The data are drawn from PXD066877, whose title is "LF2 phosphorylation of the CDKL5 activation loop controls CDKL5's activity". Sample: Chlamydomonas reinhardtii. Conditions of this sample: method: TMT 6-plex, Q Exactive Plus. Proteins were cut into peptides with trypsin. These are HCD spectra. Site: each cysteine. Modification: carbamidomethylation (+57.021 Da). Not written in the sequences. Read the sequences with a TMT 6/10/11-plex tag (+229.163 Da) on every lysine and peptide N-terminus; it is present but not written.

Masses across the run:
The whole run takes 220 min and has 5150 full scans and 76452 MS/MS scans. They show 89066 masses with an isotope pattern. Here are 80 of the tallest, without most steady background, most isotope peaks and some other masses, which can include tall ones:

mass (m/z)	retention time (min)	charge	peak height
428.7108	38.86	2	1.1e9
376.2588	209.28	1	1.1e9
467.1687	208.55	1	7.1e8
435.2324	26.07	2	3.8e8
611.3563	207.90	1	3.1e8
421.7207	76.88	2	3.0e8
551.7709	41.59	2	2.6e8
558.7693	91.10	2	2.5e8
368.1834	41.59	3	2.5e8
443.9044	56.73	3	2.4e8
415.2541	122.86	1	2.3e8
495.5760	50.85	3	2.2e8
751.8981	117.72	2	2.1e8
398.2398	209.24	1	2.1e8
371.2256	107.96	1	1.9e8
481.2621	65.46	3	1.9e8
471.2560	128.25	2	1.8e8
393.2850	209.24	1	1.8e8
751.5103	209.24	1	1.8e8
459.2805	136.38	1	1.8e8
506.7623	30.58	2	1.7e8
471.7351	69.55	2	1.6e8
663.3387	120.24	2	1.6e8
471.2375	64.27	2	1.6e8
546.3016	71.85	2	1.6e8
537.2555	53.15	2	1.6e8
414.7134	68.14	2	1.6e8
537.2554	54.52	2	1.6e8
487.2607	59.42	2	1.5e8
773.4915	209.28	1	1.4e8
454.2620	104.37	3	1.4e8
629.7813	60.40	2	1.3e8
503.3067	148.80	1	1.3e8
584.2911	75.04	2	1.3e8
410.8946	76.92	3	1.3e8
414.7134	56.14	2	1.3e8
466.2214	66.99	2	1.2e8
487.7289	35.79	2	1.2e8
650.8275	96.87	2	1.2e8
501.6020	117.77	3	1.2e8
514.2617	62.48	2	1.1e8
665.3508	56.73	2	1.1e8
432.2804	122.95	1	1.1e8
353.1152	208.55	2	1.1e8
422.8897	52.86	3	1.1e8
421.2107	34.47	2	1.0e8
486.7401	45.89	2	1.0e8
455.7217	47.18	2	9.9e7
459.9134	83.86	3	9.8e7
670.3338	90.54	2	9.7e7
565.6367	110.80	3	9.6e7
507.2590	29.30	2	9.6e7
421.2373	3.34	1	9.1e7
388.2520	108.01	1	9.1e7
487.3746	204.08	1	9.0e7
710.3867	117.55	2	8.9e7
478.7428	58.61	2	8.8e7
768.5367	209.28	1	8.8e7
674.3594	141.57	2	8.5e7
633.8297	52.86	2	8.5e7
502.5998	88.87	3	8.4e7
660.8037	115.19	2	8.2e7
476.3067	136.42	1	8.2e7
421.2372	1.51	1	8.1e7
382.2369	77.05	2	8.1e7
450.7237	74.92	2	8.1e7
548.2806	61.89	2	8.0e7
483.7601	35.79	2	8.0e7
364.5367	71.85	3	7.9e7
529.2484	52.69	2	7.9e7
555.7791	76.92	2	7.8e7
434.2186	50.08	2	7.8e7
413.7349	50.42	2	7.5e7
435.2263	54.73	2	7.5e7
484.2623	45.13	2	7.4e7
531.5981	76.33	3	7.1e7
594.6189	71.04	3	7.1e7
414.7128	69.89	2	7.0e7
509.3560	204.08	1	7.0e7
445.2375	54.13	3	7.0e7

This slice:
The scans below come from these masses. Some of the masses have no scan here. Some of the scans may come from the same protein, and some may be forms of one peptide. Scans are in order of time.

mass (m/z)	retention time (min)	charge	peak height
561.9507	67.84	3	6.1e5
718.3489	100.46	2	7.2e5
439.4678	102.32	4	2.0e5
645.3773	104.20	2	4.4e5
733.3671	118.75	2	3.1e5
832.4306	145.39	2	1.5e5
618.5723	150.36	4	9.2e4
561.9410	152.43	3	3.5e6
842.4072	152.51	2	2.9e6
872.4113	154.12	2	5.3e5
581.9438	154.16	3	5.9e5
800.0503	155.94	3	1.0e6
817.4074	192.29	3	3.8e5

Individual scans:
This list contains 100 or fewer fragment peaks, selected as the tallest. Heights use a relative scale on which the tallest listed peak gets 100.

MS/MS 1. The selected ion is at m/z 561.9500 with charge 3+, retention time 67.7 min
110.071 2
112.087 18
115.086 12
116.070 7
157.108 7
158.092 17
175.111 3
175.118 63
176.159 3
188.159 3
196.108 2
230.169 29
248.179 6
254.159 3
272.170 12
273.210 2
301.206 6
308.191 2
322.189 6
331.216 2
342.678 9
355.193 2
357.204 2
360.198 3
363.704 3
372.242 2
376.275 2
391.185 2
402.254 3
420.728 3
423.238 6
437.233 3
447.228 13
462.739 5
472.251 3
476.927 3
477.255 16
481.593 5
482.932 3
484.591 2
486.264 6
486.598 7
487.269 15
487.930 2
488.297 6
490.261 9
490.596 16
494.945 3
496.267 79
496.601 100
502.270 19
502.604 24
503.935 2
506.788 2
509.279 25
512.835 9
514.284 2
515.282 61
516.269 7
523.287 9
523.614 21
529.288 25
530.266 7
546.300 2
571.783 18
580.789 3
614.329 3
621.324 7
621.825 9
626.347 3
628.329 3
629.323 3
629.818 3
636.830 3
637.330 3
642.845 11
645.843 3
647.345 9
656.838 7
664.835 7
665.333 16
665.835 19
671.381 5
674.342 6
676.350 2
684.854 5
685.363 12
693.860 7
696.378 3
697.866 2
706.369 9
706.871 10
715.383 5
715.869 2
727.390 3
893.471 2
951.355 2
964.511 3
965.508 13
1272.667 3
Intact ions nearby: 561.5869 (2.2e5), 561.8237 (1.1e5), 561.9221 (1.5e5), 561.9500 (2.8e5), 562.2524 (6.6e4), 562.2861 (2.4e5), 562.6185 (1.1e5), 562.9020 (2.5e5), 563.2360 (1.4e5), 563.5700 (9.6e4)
Assignments:
175.118 → y1
331.216 → y2
301.206 → b1
372.242 → b2
487.269 → b3
322.189 → b4 2+
437.233 → b6 2+
530.266 → b8 2+
157.108 → y1-H2O
158.092 → y1-NH3
357.204 → y6-H3PO4 2+
472.251 → y8-H3PO4 2+
626.347 → b4-NH3
727.390 → b5-NH3
363.704 → b5-H2O 2+
571.783 → b9-H3PO4 2+
628.329 → b10-H3PO4 2+
706.369 → b11-H3PO4 2+
273.210 → a1
529.288 → p-H3PO4 3+
112.087 → immonium R-NH3
230.169 → tag ion
706.871 → b11-H3PO4 2+ iso1
Sequence: AADRTEGET[+79.9663]LRR
Match confidence: good
Protein: Trichohyalin-plectin-homology domain-containing protein (CHLRE_02g078550v5, A0A2K3E0E3)

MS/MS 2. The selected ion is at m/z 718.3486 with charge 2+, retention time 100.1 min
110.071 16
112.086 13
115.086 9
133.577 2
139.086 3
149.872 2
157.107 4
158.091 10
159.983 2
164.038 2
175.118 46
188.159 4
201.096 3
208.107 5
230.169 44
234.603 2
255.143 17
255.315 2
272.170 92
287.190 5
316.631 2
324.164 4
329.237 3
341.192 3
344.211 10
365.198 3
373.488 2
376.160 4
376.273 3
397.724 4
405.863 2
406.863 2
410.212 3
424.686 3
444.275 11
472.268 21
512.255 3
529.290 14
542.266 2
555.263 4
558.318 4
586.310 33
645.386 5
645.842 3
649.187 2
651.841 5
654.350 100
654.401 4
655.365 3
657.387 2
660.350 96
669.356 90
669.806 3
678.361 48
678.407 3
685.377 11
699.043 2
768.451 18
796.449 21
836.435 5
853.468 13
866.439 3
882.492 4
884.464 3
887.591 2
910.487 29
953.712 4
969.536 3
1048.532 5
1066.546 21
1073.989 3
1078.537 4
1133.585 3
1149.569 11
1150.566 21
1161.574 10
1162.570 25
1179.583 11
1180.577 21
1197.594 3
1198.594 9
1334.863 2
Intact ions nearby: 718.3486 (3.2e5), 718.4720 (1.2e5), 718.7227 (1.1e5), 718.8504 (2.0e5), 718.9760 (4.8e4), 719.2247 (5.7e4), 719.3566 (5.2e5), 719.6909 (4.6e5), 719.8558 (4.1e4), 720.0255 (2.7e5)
Assignments:
175.118 → y1
272.170 → y2
287.190 → b1
344.211 → b2
472.268 → b3
529.290 → b4
586.310 → b5
796.449 → b7
853.468 → b8
910.487 → b9
157.107 → y1-H2O
158.091 → y1-NH3
255.143 → y2-NH3
341.192 → y3-H3PO4
542.266 → y6-H3PO4
866.439 → y10-H3PO4
836.435 → b8-NH3
1066.546 → b11-H3PO4
444.275 → a3
558.318 → a5
768.451 → a7
882.492 → a9
669.356 → p-H3PO4 2+
112.086 → immonium R-NH3
230.169 → tag ion
Sequence: GGQGGPLGGSS[+79.9663]PR
Match confidence: firm
Protein: pantothenate kinase (CHLRE_13g591400v5, A0A2K3D138)

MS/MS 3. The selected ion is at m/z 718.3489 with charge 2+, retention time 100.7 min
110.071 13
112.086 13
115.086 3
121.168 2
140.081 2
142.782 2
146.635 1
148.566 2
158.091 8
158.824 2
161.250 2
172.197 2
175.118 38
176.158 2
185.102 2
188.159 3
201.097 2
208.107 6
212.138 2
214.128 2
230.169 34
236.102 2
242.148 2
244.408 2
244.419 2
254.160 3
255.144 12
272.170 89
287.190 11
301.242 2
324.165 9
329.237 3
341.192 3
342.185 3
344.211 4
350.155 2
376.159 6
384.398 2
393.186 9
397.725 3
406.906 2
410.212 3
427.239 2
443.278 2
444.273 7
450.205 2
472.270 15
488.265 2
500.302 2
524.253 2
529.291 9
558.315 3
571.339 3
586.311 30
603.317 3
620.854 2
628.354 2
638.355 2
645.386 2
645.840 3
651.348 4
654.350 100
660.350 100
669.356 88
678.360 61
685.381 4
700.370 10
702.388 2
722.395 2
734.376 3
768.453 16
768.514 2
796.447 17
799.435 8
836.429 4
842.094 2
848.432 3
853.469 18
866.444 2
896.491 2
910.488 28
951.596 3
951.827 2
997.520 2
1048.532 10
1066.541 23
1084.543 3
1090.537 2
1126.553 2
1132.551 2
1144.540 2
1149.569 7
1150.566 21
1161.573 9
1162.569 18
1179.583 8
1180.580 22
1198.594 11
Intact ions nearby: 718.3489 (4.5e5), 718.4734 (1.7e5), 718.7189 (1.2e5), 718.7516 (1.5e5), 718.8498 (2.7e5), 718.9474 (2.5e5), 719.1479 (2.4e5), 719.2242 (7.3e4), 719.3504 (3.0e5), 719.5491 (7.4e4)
Same precursor as scan 2. Shared peaks include that scan's b3, b4, b5, b7, b8, b9, y1 and y2.
Assignments:
175.118 → y1
272.170 → y2
287.190 → b1
344.211 → b2
472.270 → b3
529.291 → b4
586.311 → b5
796.447 → b7
853.469 → b8
910.488 → b9
997.520 → b10
158.091 → y1-NH3
254.160 → y2-H2O
255.144 → y2-NH3
341.192 → y3-H3PO4
866.444 → y10-H3PO4
1066.541 → b11-H3PO4
444.273 → a3
558.315 → a5
768.453 → a7
669.356 → p-H3PO4 2+
112.086 → immonium R-NH3
230.169 → tag ion
Sequence: GGQGGPLGGSS[+79.9663]PR
Match confidence: firm
Protein: pantothenate kinase (CHLRE_13g591400v5, A0A2K3D138)

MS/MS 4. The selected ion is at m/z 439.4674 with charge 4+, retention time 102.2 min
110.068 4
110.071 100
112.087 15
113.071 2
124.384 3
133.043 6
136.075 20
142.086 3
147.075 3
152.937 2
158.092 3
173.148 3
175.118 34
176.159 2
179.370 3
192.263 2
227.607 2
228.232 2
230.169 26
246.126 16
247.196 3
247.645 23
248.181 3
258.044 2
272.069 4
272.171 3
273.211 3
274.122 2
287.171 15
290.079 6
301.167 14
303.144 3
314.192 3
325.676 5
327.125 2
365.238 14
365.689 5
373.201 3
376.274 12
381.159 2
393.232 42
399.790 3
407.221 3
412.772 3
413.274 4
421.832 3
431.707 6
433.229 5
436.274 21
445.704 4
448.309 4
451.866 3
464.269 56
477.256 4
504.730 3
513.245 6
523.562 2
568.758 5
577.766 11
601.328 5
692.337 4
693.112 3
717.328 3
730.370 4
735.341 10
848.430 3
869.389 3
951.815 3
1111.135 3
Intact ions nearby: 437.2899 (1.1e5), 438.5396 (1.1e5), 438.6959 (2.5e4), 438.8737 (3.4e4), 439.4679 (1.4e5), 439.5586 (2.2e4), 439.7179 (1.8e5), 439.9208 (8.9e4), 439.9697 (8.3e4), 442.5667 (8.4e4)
Assignments:
175.118 → y1
247.645 → y3 2+
433.229 → y6 2+
513.245 → y7 2+
577.766 → y8 2+
393.232 → b1
464.269 → b2
601.328 → b3
301.167 → b3 2+
730.370 → b4
365.689 → b4 2+
445.704 → b5 2+
158.092 → y1-NH3
314.192 → y2-NH3
477.256 → y3-NH3
735.341 → y5-NH3
848.430 → y6-NH3
504.730 → y7-NH3 2+
568.758 → y8-H2O 2+
365.238 → a1
436.274 → a2
246.126 → internal CI-CO
272.069 → internal EC-H2O
274.122 → internal CI
290.079 → internal EC
110.071 → immonium H
112.087 → immonium R-NH3
133.043 → immonium C(cam)
136.075 → immonium Y
230.169 → tag ion
Sequence: YAHECIEEYRR
Match confidence: firm
Protein: Trichohyalin-plectin-homology domain-containing protein (CHLRE_02g078550v5, A0A2K3E0E3)

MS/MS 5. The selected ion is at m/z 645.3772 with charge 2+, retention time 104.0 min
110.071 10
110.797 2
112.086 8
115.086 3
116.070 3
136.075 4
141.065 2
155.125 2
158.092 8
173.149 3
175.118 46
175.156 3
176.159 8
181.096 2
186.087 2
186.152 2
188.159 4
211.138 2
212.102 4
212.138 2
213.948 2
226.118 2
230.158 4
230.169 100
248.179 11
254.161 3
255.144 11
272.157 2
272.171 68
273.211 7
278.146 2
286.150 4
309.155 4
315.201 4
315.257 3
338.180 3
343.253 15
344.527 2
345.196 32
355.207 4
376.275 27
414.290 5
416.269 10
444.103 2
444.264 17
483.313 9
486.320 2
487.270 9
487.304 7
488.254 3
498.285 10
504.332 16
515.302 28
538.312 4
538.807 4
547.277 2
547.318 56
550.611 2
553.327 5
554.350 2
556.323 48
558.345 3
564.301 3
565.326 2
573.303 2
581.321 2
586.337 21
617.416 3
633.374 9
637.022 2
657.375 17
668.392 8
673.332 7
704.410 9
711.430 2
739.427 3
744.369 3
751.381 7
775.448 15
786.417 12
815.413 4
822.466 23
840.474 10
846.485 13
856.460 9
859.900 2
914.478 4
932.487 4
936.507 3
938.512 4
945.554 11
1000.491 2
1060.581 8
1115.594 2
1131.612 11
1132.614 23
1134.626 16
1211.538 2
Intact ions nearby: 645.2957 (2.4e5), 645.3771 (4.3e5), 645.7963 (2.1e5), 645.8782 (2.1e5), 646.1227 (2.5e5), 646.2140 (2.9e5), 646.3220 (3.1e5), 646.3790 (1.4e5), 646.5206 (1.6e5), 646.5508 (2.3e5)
Assignments:
376.275 → y1
504.332 → y2
633.374 → y3
704.410 → y4
775.448 → y5
846.485 → y6
945.554 → y7
345.196 → b1
444.264 → b2
515.302 → b3
586.337 → b4
657.375 → b5
786.417 → b6
914.478 → b7
486.320 → y2-H2O
416.269 → a2
487.304 → a3
558.345 → a4
230.169 → tag ion
Sequence: DVAAAEQK
Match confidence: firm
Protein: Trichohyalin-plectin-homology domain-containing protein (CHLRE_02g078550v5, A0A2K3E0E3)

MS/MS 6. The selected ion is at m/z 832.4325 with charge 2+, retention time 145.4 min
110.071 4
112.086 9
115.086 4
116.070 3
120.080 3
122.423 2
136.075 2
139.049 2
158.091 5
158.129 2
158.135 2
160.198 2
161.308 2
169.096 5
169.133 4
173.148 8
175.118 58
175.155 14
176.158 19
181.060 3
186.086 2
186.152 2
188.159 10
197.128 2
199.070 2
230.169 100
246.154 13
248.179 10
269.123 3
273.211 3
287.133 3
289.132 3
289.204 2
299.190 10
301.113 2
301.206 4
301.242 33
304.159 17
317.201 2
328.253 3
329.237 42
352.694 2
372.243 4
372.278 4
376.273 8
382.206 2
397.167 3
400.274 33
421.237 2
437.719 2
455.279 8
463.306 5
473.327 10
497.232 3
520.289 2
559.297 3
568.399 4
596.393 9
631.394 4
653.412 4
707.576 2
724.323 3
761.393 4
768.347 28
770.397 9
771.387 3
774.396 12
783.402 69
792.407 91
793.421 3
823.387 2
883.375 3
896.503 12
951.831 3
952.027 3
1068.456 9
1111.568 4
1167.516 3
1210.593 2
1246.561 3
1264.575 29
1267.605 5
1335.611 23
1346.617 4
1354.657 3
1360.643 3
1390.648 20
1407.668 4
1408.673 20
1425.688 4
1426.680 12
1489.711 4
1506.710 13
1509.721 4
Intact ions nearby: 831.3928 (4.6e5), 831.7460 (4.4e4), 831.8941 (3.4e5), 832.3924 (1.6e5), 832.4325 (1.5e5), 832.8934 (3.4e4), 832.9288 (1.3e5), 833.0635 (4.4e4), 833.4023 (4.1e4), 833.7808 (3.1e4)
Assignments:
175.118 → y1
304.159 → y2
768.347 → y6
883.375 → y7
1068.456 → y9
1167.516 → y10
1264.575 → y11
1335.611 → y12
329.237 → b1
400.274 → b2
596.393 → b4
653.412 → b5
896.503 → b7
158.091 → y1-NH3
287.133 → y2-NH3
1246.561 → y11-H2O
301.242 → a1
372.278 → a2
568.399 → a4
301.113 → internal GQD
382.206 → internal PVGQ
497.232 → internal PVGQD
112.086 → immonium R-NH3
120.080 → immonium F
230.169 → tag ion
Sequence: VAPVGQDTFSEER
Match confidence: firm
Protein: Trichohyalin-plectin-homology domain-containing protein (CHLRE_02g078550v5, A0A2K3E0E3)

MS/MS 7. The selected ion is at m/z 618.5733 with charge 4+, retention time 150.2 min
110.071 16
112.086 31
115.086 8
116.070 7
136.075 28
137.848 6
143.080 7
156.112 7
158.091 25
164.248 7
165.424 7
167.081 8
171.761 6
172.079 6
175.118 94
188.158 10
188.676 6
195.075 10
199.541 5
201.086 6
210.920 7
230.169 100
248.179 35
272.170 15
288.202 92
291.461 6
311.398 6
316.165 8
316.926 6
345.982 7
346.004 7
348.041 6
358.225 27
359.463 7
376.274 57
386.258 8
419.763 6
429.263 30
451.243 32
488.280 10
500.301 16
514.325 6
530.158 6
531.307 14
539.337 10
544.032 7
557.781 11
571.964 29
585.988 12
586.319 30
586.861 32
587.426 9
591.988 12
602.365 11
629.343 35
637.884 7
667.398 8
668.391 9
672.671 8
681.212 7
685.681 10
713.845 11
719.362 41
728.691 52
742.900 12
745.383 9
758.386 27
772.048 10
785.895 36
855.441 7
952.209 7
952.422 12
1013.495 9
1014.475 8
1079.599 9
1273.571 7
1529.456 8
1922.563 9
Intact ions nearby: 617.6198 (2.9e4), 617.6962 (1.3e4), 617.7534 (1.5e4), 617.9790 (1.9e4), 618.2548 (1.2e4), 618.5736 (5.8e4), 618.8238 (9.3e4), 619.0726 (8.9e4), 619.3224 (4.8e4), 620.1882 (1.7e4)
Assignments:
175.118 → y1
288.202 → y2
488.280 → y4
745.383 → y6
451.243 → y7 2+
571.964 → y14 3+
358.225 → b1
429.263 → b2
500.301 → b3
629.343 → b4
758.386 → b5
557.781 → b8 2+
785.895 → b12 2+
685.681 → b16 3+
728.691 → b17 3+
158.091 → y1-NH3
1013.495 → y17-NH3 2+
115.086 → internal AA-CO
143.080 → internal AA
201.086 → internal AE
112.086 → immonium R-NH3
230.169 → tag ion
Sequence: QAAEEAERVELDRQEAEIR
Match confidence: firm
Protein: Trichohyalin-plectin-homology domain-containing protein (CHLRE_02g078550v5, A0A2K3E0E3)

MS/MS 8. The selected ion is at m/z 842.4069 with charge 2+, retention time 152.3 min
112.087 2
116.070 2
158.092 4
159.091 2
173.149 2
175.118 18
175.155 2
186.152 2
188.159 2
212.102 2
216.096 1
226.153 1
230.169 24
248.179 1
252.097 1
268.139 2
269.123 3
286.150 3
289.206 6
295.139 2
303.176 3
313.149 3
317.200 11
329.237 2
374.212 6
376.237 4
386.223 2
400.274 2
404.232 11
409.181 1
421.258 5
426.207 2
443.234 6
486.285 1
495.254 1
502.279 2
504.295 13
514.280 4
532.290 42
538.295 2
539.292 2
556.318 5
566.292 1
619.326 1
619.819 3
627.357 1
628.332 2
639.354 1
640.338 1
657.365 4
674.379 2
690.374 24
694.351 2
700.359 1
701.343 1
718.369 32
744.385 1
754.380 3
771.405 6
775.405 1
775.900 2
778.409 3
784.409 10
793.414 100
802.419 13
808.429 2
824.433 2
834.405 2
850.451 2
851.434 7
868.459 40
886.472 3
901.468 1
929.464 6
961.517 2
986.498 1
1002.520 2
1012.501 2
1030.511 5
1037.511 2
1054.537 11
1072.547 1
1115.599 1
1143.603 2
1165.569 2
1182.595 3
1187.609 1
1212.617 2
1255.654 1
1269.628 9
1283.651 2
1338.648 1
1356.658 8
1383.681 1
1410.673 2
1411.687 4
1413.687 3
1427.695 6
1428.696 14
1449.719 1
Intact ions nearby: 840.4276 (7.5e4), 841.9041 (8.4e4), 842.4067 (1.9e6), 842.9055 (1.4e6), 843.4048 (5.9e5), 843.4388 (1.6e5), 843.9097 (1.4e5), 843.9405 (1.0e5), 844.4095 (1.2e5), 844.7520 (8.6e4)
Assignments:
175.118 → y1
303.176 → y2
374.212 → y3
317.200 → b1
404.232 → b2
532.290 → b3
718.369 → b4
929.464 → b6
1030.511 → b7
1143.603 → b8
158.092 → y1-NH3
286.150 → y2-NH3
443.234 → y4-H3PO4
556.318 → y5-H3PO4
657.365 → y6-H3PO4
771.405 → y7-H3PO4
868.459 → y8-H3PO4
1054.537 → y9-H3PO4
1182.595 → y10-H3PO4
1269.628 → y11-H3PO4
386.223 → b2-H2O
514.280 → b3-H2O
700.359 → b4-H2O
701.343 → b4-NH3
1012.501 → b7-H2O
1212.617 → b9-H3PO4
1283.651 → b10-H3PO4
289.206 → a1
376.237 → a2
504.295 → a3
690.374 → a4
901.468 → a6
1002.520 → a7
1115.599 → a8
793.414 → p-H3PO4 2+
212.102 → internal PN
216.096 → internal SQ
295.139 → internal PNT-H2O
313.149 → internal PNT
112.087 → immonium R-NH3
159.091 → immonium W
230.169 → tag ion
Sequence: SSQWPNTLS[+79.9663]AQR
Match confidence: firm
Protein: Trichohyalin-plectin-homology domain-containing protein (CHLRE_02g078550v5, A0A2K3E0E3)

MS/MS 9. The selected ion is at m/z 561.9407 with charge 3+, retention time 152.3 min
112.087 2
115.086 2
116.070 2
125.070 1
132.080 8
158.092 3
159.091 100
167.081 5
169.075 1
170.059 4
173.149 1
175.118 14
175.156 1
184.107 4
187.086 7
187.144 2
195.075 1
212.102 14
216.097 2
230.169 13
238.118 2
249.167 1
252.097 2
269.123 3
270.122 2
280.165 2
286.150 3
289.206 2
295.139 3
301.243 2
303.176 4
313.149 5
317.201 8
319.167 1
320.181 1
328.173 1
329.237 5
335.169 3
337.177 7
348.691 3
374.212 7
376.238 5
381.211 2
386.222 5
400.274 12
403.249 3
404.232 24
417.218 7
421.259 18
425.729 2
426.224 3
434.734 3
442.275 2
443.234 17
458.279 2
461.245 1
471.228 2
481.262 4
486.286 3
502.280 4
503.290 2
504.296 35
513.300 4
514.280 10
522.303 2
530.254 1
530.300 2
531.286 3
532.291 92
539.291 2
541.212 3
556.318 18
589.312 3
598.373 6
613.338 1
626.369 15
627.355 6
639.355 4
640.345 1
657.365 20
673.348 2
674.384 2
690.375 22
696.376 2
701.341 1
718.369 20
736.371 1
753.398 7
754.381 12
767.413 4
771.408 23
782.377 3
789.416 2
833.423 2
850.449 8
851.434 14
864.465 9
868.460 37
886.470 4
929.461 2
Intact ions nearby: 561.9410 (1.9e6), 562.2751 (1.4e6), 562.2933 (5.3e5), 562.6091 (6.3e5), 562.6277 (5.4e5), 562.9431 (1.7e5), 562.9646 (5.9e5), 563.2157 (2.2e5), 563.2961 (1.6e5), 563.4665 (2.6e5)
Same neutral mass as scan 8, at another charge and at about the same time. Recurring here: that scan's b1, b2, b3, b4, b6, y1, y2 and y3.
Assignments:
175.118 → y1
303.176 → y2
374.212 → y3
541.212 → y4
317.201 → b1
404.232 → b2
532.291 → b3
718.369 → b4
929.461 → b6
158.092 → y1-NH3
286.150 → y2-NH3
443.234 → y4-H3PO4
556.318 → y5-H3PO4
657.365 → y6-H3PO4
771.408 → y7-H3PO4
868.460 → y8-H3PO4
434.734 → y8-H3PO4 2+
386.222 → b2-H2O
514.280 → b3-H2O
701.341 → b4-NH3
289.206 → a1
376.238 → a2
504.296 → a3
690.375 → a4
184.107 → internal PN-CO
212.102 → internal PN
216.097 → internal SQ
295.139 → internal PNT-H2O
313.149 → internal PNT
112.087 → immonium R-NH3
159.091 → immonium W
230.169 → tag ion
Sequence: SSQWPNTLS[+79.9663]AQR
Match confidence: firm
Protein: Trichohyalin-plectin-homology domain-containing protein (CHLRE_02g078550v5, A0A2K3E0E3)

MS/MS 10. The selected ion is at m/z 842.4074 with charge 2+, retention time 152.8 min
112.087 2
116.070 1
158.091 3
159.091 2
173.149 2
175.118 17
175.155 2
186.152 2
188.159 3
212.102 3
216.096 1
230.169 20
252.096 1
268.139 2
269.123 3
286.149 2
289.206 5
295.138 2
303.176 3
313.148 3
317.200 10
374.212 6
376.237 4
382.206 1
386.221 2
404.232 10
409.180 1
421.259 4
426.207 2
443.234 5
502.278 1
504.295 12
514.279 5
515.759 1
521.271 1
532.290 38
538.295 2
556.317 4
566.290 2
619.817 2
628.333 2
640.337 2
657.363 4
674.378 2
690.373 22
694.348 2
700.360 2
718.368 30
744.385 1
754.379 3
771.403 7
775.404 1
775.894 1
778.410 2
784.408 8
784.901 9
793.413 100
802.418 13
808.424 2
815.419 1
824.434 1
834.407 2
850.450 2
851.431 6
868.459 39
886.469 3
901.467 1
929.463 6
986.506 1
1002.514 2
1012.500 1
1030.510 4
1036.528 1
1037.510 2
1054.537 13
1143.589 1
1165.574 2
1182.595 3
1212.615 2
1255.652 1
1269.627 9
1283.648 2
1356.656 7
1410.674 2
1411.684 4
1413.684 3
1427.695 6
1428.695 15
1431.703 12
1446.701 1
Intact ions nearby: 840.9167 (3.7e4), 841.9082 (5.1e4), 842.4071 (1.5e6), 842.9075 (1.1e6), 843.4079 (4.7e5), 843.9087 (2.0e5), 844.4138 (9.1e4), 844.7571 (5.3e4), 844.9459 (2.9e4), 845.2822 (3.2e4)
Same neutral mass as scan 9, in a different charge state and at about the same time. Recurring here: scan 9's b1, b2, b3, b4, b6, y1, y2 and y3.
Assignments:
175.118 → y1
303.176 → y2
374.212 → y3
317.200 → b1
404.232 → b2
532.290 → b3
718.368 → b4
815.419 → b5
929.463 → b6
1030.510 → b7
1143.589 → b8
158.091 → y1-NH3
286.149 → y2-NH3
443.234 → y4-H3PO4
556.317 → y5-H3PO4
657.363 → y6-H3PO4
771.403 → y7-H3PO4
868.459 → y8-H3PO4
1054.537 → y9-H3PO4
1182.595 → y10-H3PO4
1269.627 → y11-H3PO4
386.221 → b2-H2O
514.279 → b3-H2O
700.360 → b4-H2O
1012.500 → b7-H2O
1212.615 → b9-H3PO4
1283.648 → b10-H3PO4
289.206 → a1
376.237 → a2
504.295 → a3
690.373 → a4
901.467 → a6
1002.514 → a7
793.413 → p-H3PO4 2+
212.102 → internal PN
216.096 → internal SQ
295.138 → internal PNT-H2O
313.148 → internal PNT
112.087 → immonium R-NH3
159.091 → immonium W
230.169 → tag ion
Sequence: SSQWPNTLS[+79.9663]AQR
Match confidence: firm
Protein: Trichohyalin-plectin-homology domain-containing protein (CHLRE_02g078550v5, A0A2K3E0E3)

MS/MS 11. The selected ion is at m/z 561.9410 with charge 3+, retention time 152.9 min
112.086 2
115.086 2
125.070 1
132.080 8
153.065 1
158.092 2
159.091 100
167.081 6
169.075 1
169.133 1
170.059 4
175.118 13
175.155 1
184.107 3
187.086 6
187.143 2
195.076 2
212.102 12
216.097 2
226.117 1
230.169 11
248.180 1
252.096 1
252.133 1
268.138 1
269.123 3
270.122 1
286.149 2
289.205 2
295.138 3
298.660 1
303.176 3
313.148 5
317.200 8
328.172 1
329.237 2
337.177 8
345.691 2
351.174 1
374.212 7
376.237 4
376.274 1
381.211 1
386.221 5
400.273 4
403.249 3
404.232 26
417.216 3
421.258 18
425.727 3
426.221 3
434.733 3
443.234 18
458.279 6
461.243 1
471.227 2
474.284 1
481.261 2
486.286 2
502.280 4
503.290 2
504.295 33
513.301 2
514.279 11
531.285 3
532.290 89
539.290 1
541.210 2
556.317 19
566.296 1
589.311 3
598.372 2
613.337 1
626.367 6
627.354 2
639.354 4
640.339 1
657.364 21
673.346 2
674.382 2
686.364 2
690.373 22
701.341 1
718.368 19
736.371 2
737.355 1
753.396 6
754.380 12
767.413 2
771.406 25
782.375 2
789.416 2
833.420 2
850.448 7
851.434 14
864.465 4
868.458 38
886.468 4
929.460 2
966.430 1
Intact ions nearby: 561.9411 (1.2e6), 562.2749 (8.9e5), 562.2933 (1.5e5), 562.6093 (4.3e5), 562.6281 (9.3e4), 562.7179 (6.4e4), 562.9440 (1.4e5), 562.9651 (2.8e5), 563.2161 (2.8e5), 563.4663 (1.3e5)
Same precursor as scan 9. The peaks in common include scan 9's b2, b3, b4, b6, y1, y2, y3 and y4.
Assignments:
175.118 → y1
303.176 → y2
374.212 → y3
541.210 → y4
966.430 → y8
317.200 → b1
404.232 → b2
532.290 → b3
718.368 → b4
929.460 → b6
158.092 → y1-NH3
286.149 → y2-NH3
443.234 → y4-H3PO4
556.317 → y5-H3PO4
657.364 → y6-H3PO4
771.406 → y7-H3PO4
868.458 → y8-H3PO4
434.733 → y8-H3PO4 2+
386.221 → b2-H2O
514.279 → b3-H2O
701.341 → b4-NH3
289.205 → a1
376.237 → a2
504.295 → a3
690.373 → a4
184.107 → internal PN-CO
212.102 → internal PN
216.097 → internal SQ
295.138 → internal PNT-H2O
313.148 → internal PNT
112.086 → immonium R-NH3
159.091 → immonium W
230.169 → tag ion
Sequence: SSQWPNTLS[+79.9663]AQR
Match confidence: firm
Protein: Trichohyalin-plectin-homology domain-containing protein (CHLRE_02g078550v5, A0A2K3E0E3)

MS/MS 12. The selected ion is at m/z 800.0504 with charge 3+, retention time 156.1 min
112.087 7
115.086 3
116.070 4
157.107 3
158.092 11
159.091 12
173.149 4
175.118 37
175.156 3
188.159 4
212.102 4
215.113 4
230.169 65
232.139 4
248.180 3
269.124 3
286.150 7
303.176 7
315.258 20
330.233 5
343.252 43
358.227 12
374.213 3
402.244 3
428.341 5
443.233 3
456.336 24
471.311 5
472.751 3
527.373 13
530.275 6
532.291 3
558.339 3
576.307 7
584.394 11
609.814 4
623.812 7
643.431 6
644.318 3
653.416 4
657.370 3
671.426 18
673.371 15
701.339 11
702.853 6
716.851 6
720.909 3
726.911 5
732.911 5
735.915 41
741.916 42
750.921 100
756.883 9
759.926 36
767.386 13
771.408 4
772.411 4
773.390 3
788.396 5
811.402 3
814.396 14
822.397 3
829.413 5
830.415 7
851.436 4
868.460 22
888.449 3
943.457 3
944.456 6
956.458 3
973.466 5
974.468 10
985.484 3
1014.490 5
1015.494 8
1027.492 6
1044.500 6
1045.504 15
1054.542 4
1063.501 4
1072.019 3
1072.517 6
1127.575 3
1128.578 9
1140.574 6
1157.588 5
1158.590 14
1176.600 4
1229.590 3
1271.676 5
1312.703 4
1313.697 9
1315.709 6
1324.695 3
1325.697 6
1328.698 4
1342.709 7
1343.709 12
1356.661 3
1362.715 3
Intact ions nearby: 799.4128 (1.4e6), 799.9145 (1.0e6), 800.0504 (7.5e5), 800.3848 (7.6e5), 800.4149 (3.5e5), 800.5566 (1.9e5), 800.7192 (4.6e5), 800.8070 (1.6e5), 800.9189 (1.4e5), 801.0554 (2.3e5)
Relative to scan 11, this peptide measures about 714.33 Da heavier. The peaks in common include that scan's y1, y2 and y3.
Assignments:
175.118 → y1
303.176 → y2
374.213 → y3
358.227 → b1
471.311 → b2
558.339 → b3
673.371 → b4
788.396 → b5
472.751 → b6 2+
623.812 → b9 2+
716.851 → b10 2+
822.397 → b12 2+
157.107 → y1-H2O
158.092 → y1-NH3
286.150 → y2-NH3
443.233 → y4-H3PO4
657.370 → y6-H3PO4
771.408 → y7-H3PO4
868.460 → y8-H3PO4
1054.542 → y9-H3PO4
1356.661 → y12-H3PO4
756.883 → y13-H3PO4 2+
814.396 → y14-H3PO4 2+
1229.590 → b9-NH3
330.233 → a1
767.386 → p-H3PO4 3+
112.087 → immonium R-NH3
159.091 → immonium W
230.169 → tag ion
Sequence: QLSDDRSSQWPNTLS[+79.9663]AQR
Match confidence: fair
Other contenders: QLSDDRSSQWPNT[+79.9663]LSAQR [speculative]
Localization is not certain.
Protein: Trichohyalin-plectin-homology domain-containing protein (CHLRE_02g078550v5, A0A2K3E0E3)

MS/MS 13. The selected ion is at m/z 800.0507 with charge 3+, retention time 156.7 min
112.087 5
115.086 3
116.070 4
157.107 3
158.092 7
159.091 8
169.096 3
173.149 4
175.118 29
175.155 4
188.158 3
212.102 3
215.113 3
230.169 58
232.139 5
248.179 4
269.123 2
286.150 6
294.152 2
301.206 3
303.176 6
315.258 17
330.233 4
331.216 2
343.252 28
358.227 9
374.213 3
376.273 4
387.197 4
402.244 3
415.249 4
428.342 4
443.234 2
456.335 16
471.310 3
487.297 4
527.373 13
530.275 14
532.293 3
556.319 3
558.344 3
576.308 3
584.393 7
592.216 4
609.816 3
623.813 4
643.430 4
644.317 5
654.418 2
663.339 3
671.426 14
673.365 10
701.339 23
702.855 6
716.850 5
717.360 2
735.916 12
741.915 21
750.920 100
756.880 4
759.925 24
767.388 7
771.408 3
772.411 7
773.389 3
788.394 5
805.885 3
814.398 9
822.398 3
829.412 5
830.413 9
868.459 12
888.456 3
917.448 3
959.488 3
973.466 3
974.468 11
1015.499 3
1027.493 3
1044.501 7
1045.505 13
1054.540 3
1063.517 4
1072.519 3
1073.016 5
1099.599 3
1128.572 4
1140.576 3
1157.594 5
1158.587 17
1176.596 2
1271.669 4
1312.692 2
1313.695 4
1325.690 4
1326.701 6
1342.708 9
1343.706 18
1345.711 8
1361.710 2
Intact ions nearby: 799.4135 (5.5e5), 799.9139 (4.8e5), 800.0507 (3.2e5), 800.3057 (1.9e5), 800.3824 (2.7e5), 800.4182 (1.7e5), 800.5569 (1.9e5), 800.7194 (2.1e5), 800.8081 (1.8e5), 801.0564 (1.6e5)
Compared with scan 11, the neutral mass is about 714.33 Da heavier. The peaks in common include scan 11's y1, y2 and y3.
Assignments:
175.118 → y1
303.176 → y2
374.213 → y3
358.227 → b1
471.310 → b2
558.344 → b3
673.365 → b4
788.394 → b5
623.813 → b9 2+
716.850 → b10 2+
822.398 → b12 2+
157.107 → y1-H2O
158.092 → y1-NH3
286.150 → y2-NH3
443.234 → y4-H3PO4
556.319 → y5-H3PO4
771.408 → y7-H3PO4
868.459 → y8-H3PO4
1054.540 → y9-H3PO4
814.398 → y14-H3PO4 2+
1063.517 → b17-H3PO4 2+
330.233 → a1
767.388 → p-H3PO4 3+
112.087 → immonium R-NH3
159.091 → immonium W
230.169 → tag ion
Sequence: QLSDDRSSQWPNTLS[+79.9663]AQR
Match confidence: good
Other contenders: QLSDDRSSQWPNT[+79.9663]LSAQR [speculative]
Localization is not certain.
Protein: Trichohyalin-plectin-homology domain-containing protein (CHLRE_02g078550v5, A0A2K3E0E3)

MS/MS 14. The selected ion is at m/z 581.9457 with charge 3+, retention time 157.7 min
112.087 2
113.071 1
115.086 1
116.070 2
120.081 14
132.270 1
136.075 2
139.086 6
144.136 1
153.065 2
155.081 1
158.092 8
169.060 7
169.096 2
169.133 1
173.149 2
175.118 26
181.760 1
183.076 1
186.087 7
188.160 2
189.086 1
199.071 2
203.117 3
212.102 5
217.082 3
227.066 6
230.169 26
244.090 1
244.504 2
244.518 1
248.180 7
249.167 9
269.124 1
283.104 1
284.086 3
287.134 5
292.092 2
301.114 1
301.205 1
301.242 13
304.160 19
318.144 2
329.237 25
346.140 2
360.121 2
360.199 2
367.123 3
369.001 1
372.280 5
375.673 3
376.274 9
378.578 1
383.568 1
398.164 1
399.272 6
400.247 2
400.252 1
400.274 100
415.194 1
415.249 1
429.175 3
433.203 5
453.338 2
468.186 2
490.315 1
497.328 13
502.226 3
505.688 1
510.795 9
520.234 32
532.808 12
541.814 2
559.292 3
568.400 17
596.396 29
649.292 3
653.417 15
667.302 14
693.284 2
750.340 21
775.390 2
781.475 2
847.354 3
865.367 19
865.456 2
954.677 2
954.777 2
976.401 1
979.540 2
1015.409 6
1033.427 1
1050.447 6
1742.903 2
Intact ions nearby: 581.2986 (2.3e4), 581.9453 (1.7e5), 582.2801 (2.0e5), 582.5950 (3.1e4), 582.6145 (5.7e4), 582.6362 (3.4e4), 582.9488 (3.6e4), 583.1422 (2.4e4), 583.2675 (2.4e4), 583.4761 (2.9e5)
Against scan 6, this peptide measures about 79.96 Da heavier. Recurring here: scan 6's b1, b2, b4, b5, y1 and y2.
Assignments:
175.118 → y1
304.160 → y2
433.203 → y3
520.234 → y4
667.302 → y5
329.237 → b1
400.274 → b2
497.328 → b3
596.396 → b4
653.417 → b5
781.475 → b6
158.092 → y1-NH3
287.134 → y2-NH3
415.194 → y3-H2O
502.226 → y4-H2O
649.292 → y5-H2O
750.340 → y6-H3PO4
375.673 → y6-H3PO4 2+
865.367 → y7-H3PO4
1050.447 → y9-H3PO4
979.540 → b8-H3PO4
301.242 → a1
372.280 → a2
568.400 → a4
169.096 → internal AP
186.087 → internal GQ
189.086 → internal SE-CO
199.071 → internal SE-H2O
217.082 → internal SE
244.090 → internal QD
301.114 → internal GQD
112.087 → immonium R-NH3
120.081 → immonium F
230.169 → tag ion
Sequence: VAPVGQDT[+79.9663]FSEER
Match confidence: firm
Protein: Trichohyalin-plectin-homology domain-containing protein (CHLRE_02g078550v5, A0A2K3E0E3)

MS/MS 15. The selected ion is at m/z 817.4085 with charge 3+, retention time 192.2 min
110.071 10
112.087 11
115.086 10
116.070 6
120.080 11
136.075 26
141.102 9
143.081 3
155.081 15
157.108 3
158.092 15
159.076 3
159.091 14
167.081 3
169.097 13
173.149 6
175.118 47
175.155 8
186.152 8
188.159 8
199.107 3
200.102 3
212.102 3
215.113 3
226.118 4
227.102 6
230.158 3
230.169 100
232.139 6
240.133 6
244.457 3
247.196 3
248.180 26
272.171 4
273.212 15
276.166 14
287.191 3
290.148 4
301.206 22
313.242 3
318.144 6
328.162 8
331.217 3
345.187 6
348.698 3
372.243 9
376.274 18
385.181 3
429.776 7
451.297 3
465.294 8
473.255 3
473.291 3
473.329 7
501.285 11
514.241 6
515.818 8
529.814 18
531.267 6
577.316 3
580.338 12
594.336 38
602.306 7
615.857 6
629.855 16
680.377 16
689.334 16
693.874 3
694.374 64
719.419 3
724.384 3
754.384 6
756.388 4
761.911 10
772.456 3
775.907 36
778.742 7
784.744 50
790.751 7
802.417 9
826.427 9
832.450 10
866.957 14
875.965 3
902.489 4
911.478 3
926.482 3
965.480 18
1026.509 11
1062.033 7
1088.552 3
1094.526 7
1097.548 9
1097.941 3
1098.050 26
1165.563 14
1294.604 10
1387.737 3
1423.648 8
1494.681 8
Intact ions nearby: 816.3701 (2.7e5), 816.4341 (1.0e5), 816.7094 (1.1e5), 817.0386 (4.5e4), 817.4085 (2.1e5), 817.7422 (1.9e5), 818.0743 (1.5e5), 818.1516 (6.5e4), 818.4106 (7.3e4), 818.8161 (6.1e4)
Assignments:
175.118 → y1
276.166 → y2
301.206 → b1
372.243 → b2
501.285 → b3
429.776 → b4 2+
465.294 → b5 2+
529.814 → b6 2+
594.336 → b7 2+
629.855 → b8 2+
1387.737 → b9
694.374 → b9 2+
775.907 → b10 2+
832.450 → b11 2+
875.965 → b12 2+
911.478 → b13 2+
157.108 → y1-H2O
158.092 → y1-NH3
345.187 → y3-H3PO4
531.267 → y4-H3PO4
602.306 → y5-H3PO4
689.334 → y6-H3PO4
802.417 → y7-H3PO4
965.480 → y8-H3PO4
1094.526 → y9-H3PO4
1165.563 → y10-H3PO4
1294.604 → y11-H3PO4
1423.648 → y12-H3PO4
1494.681 → y13-H3PO4
1026.509 → y16-H3PO4 2+
866.957 → b12-H2O 2+
273.212 → a1
473.291 → a3
784.744 → p-H3PO4 3+
159.076 → internal SA
112.087 → immonium R-NH3
136.075 → immonium Y
159.091 → immonium W
230.169 → tag ion
Sequence: AAEKAEEAEYLSAWS[+79.9663]TR
Match confidence: good
Other contenders: AAEKAEEAEYLSAWST[+79.9663]R [speculative]
Localization is not certain.
Protein: Trichohyalin-plectin-homology domain-containing protein (CHLRE_02g078550v5, A0A2K3E0E3)

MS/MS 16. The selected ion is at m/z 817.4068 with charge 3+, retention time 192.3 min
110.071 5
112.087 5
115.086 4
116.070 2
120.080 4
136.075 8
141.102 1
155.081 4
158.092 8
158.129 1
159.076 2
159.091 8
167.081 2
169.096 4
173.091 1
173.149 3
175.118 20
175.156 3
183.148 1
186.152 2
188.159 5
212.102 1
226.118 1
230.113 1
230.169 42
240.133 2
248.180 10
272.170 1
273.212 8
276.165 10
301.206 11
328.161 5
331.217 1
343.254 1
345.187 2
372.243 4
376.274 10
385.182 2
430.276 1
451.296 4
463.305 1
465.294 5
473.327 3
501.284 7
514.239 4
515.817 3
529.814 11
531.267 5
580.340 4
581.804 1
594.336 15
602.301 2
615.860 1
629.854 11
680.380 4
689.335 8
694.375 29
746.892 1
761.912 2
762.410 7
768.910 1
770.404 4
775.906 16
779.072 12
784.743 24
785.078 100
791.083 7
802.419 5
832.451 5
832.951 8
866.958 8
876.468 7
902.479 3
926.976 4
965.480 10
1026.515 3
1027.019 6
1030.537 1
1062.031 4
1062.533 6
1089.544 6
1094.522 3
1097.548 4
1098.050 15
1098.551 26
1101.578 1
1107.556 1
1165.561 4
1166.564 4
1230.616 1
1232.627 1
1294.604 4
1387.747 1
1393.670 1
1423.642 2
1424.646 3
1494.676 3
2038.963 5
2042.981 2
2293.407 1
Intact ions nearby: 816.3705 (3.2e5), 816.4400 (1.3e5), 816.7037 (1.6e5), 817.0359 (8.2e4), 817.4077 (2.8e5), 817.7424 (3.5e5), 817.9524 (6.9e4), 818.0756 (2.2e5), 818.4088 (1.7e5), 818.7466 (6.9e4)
The same precursor as scan 15 and at about the same time. Recurring here: scan 15's b7 2+, b8 2+, b9, b9 2+, b10 2+, b11 2+, y1 and y2.
Assignments:
175.118 → y1
276.165 → y2
301.206 → b1
372.243 → b2
501.284 → b3
465.294 → b5 2+
529.814 → b6 2+
594.336 → b7 2+
629.854 → b8 2+
1387.747 → b9
694.375 → b9 2+
775.906 → b10 2+
832.451 → b11 2+
158.092 → y1-NH3
345.187 → y3-H3PO4
531.267 → y4-H3PO4
602.301 → y5-H3PO4
689.335 → y6-H3PO4
802.419 → y7-H3PO4
965.480 → y8-H3PO4
1094.522 → y9-H3PO4
1165.561 → y10-H3PO4
1294.604 → y11-H3PO4
1423.642 → y12-H3PO4
1494.676 → y13-H3PO4
1026.515 → y16-H3PO4 2+
866.958 → b12-H2O 2+
902.479 → b13-H2O 2+
273.212 → a1
784.743 → p-H3PO4 3+
159.076 → internal SA
112.087 → immonium R-NH3
136.075 → immonium Y
159.091 → immonium W
230.169 → tag ion
832.951 → b11 2+ iso1
1027.019 → y16-H3PO4 2+ iso1
1166.564 → y10-H3PO4 iso1
Sequence: AAEKAEEAEYLSAWS[+79.9663]TR
Match confidence: fair
Other contenders: AAEKAEEAEYLS[+79.9663]AWSTR [speculative]
Localization is not certain.
Protein: Trichohyalin-plectin-homology domain-containing protein (CHLRE_02g078550v5, A0A2K3E0E3)

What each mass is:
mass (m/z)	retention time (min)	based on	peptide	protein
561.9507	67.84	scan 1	AADRTEGET[+79.9663]LRR	Trichohyalin-plectin-homology domain-containing protein (A0A2K3E0E3)
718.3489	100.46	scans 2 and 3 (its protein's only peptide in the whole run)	GGQGGPLGGSS[+79.9663]PR	pantothenate kinase (A0A2K3D138) (rests on one peptide)
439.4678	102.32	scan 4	YAHECIEEYRR	Trichohyalin-plectin-homology domain-containing protein (A0A2K3E0E3)
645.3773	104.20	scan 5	DVAAAEQK	Trichohyalin-plectin-homology domain-containing protein (A0A2K3E0E3)
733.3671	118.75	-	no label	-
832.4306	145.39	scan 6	VAPVGQDTFSEER	Trichohyalin-plectin-homology domain-containing protein (A0A2K3E0E3)
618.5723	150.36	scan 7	QAAEEAERVELDRQEAEIR	Trichohyalin-plectin-homology domain-containing protein (A0A2K3E0E3)
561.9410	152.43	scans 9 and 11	SSQWPNTLS[+79.9663]AQR	Trichohyalin-plectin-homology domain-containing protein (A0A2K3E0E3)
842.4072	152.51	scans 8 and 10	SSQWPNTLS[+79.9663]AQR	Trichohyalin-plectin-homology domain-containing protein (A0A2K3E0E3)
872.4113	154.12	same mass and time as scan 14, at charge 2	VAPVGQDT[+79.9663]FSEER	Trichohyalin-plectin-homology domain-containing protein (A0A2K3E0E3)
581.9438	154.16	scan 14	VAPVGQDT[+79.9663]FSEER	Trichohyalin-plectin-homology domain-containing protein (A0A2K3E0E3)
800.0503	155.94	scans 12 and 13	QLSDDRSSQWPNTLS[+79.9663]AQR (site uncertain)	Trichohyalin-plectin-homology domain-containing protein (A0A2K3E0E3)
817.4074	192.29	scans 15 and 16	AAEKAEEAEYLSAWS[+79.9663]TR (site uncertain)	Trichohyalin-plectin-homology domain-containing protein (A0A2K3E0E3)

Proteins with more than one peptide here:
- Scans 1, 4, 5, 6, 7, 8, 9, 10, 11, 12, 13, 14, 15 and 16: 8 peptides of Trichohyalin-plectin-homology domain-containing protein (CHLRE_02g078550v5, A0A2K3E0E3). These scans cover residues 19-31, 36-53, 64-82, 190-201, 307-314, 349-365 and 430-440 of its 462 residues.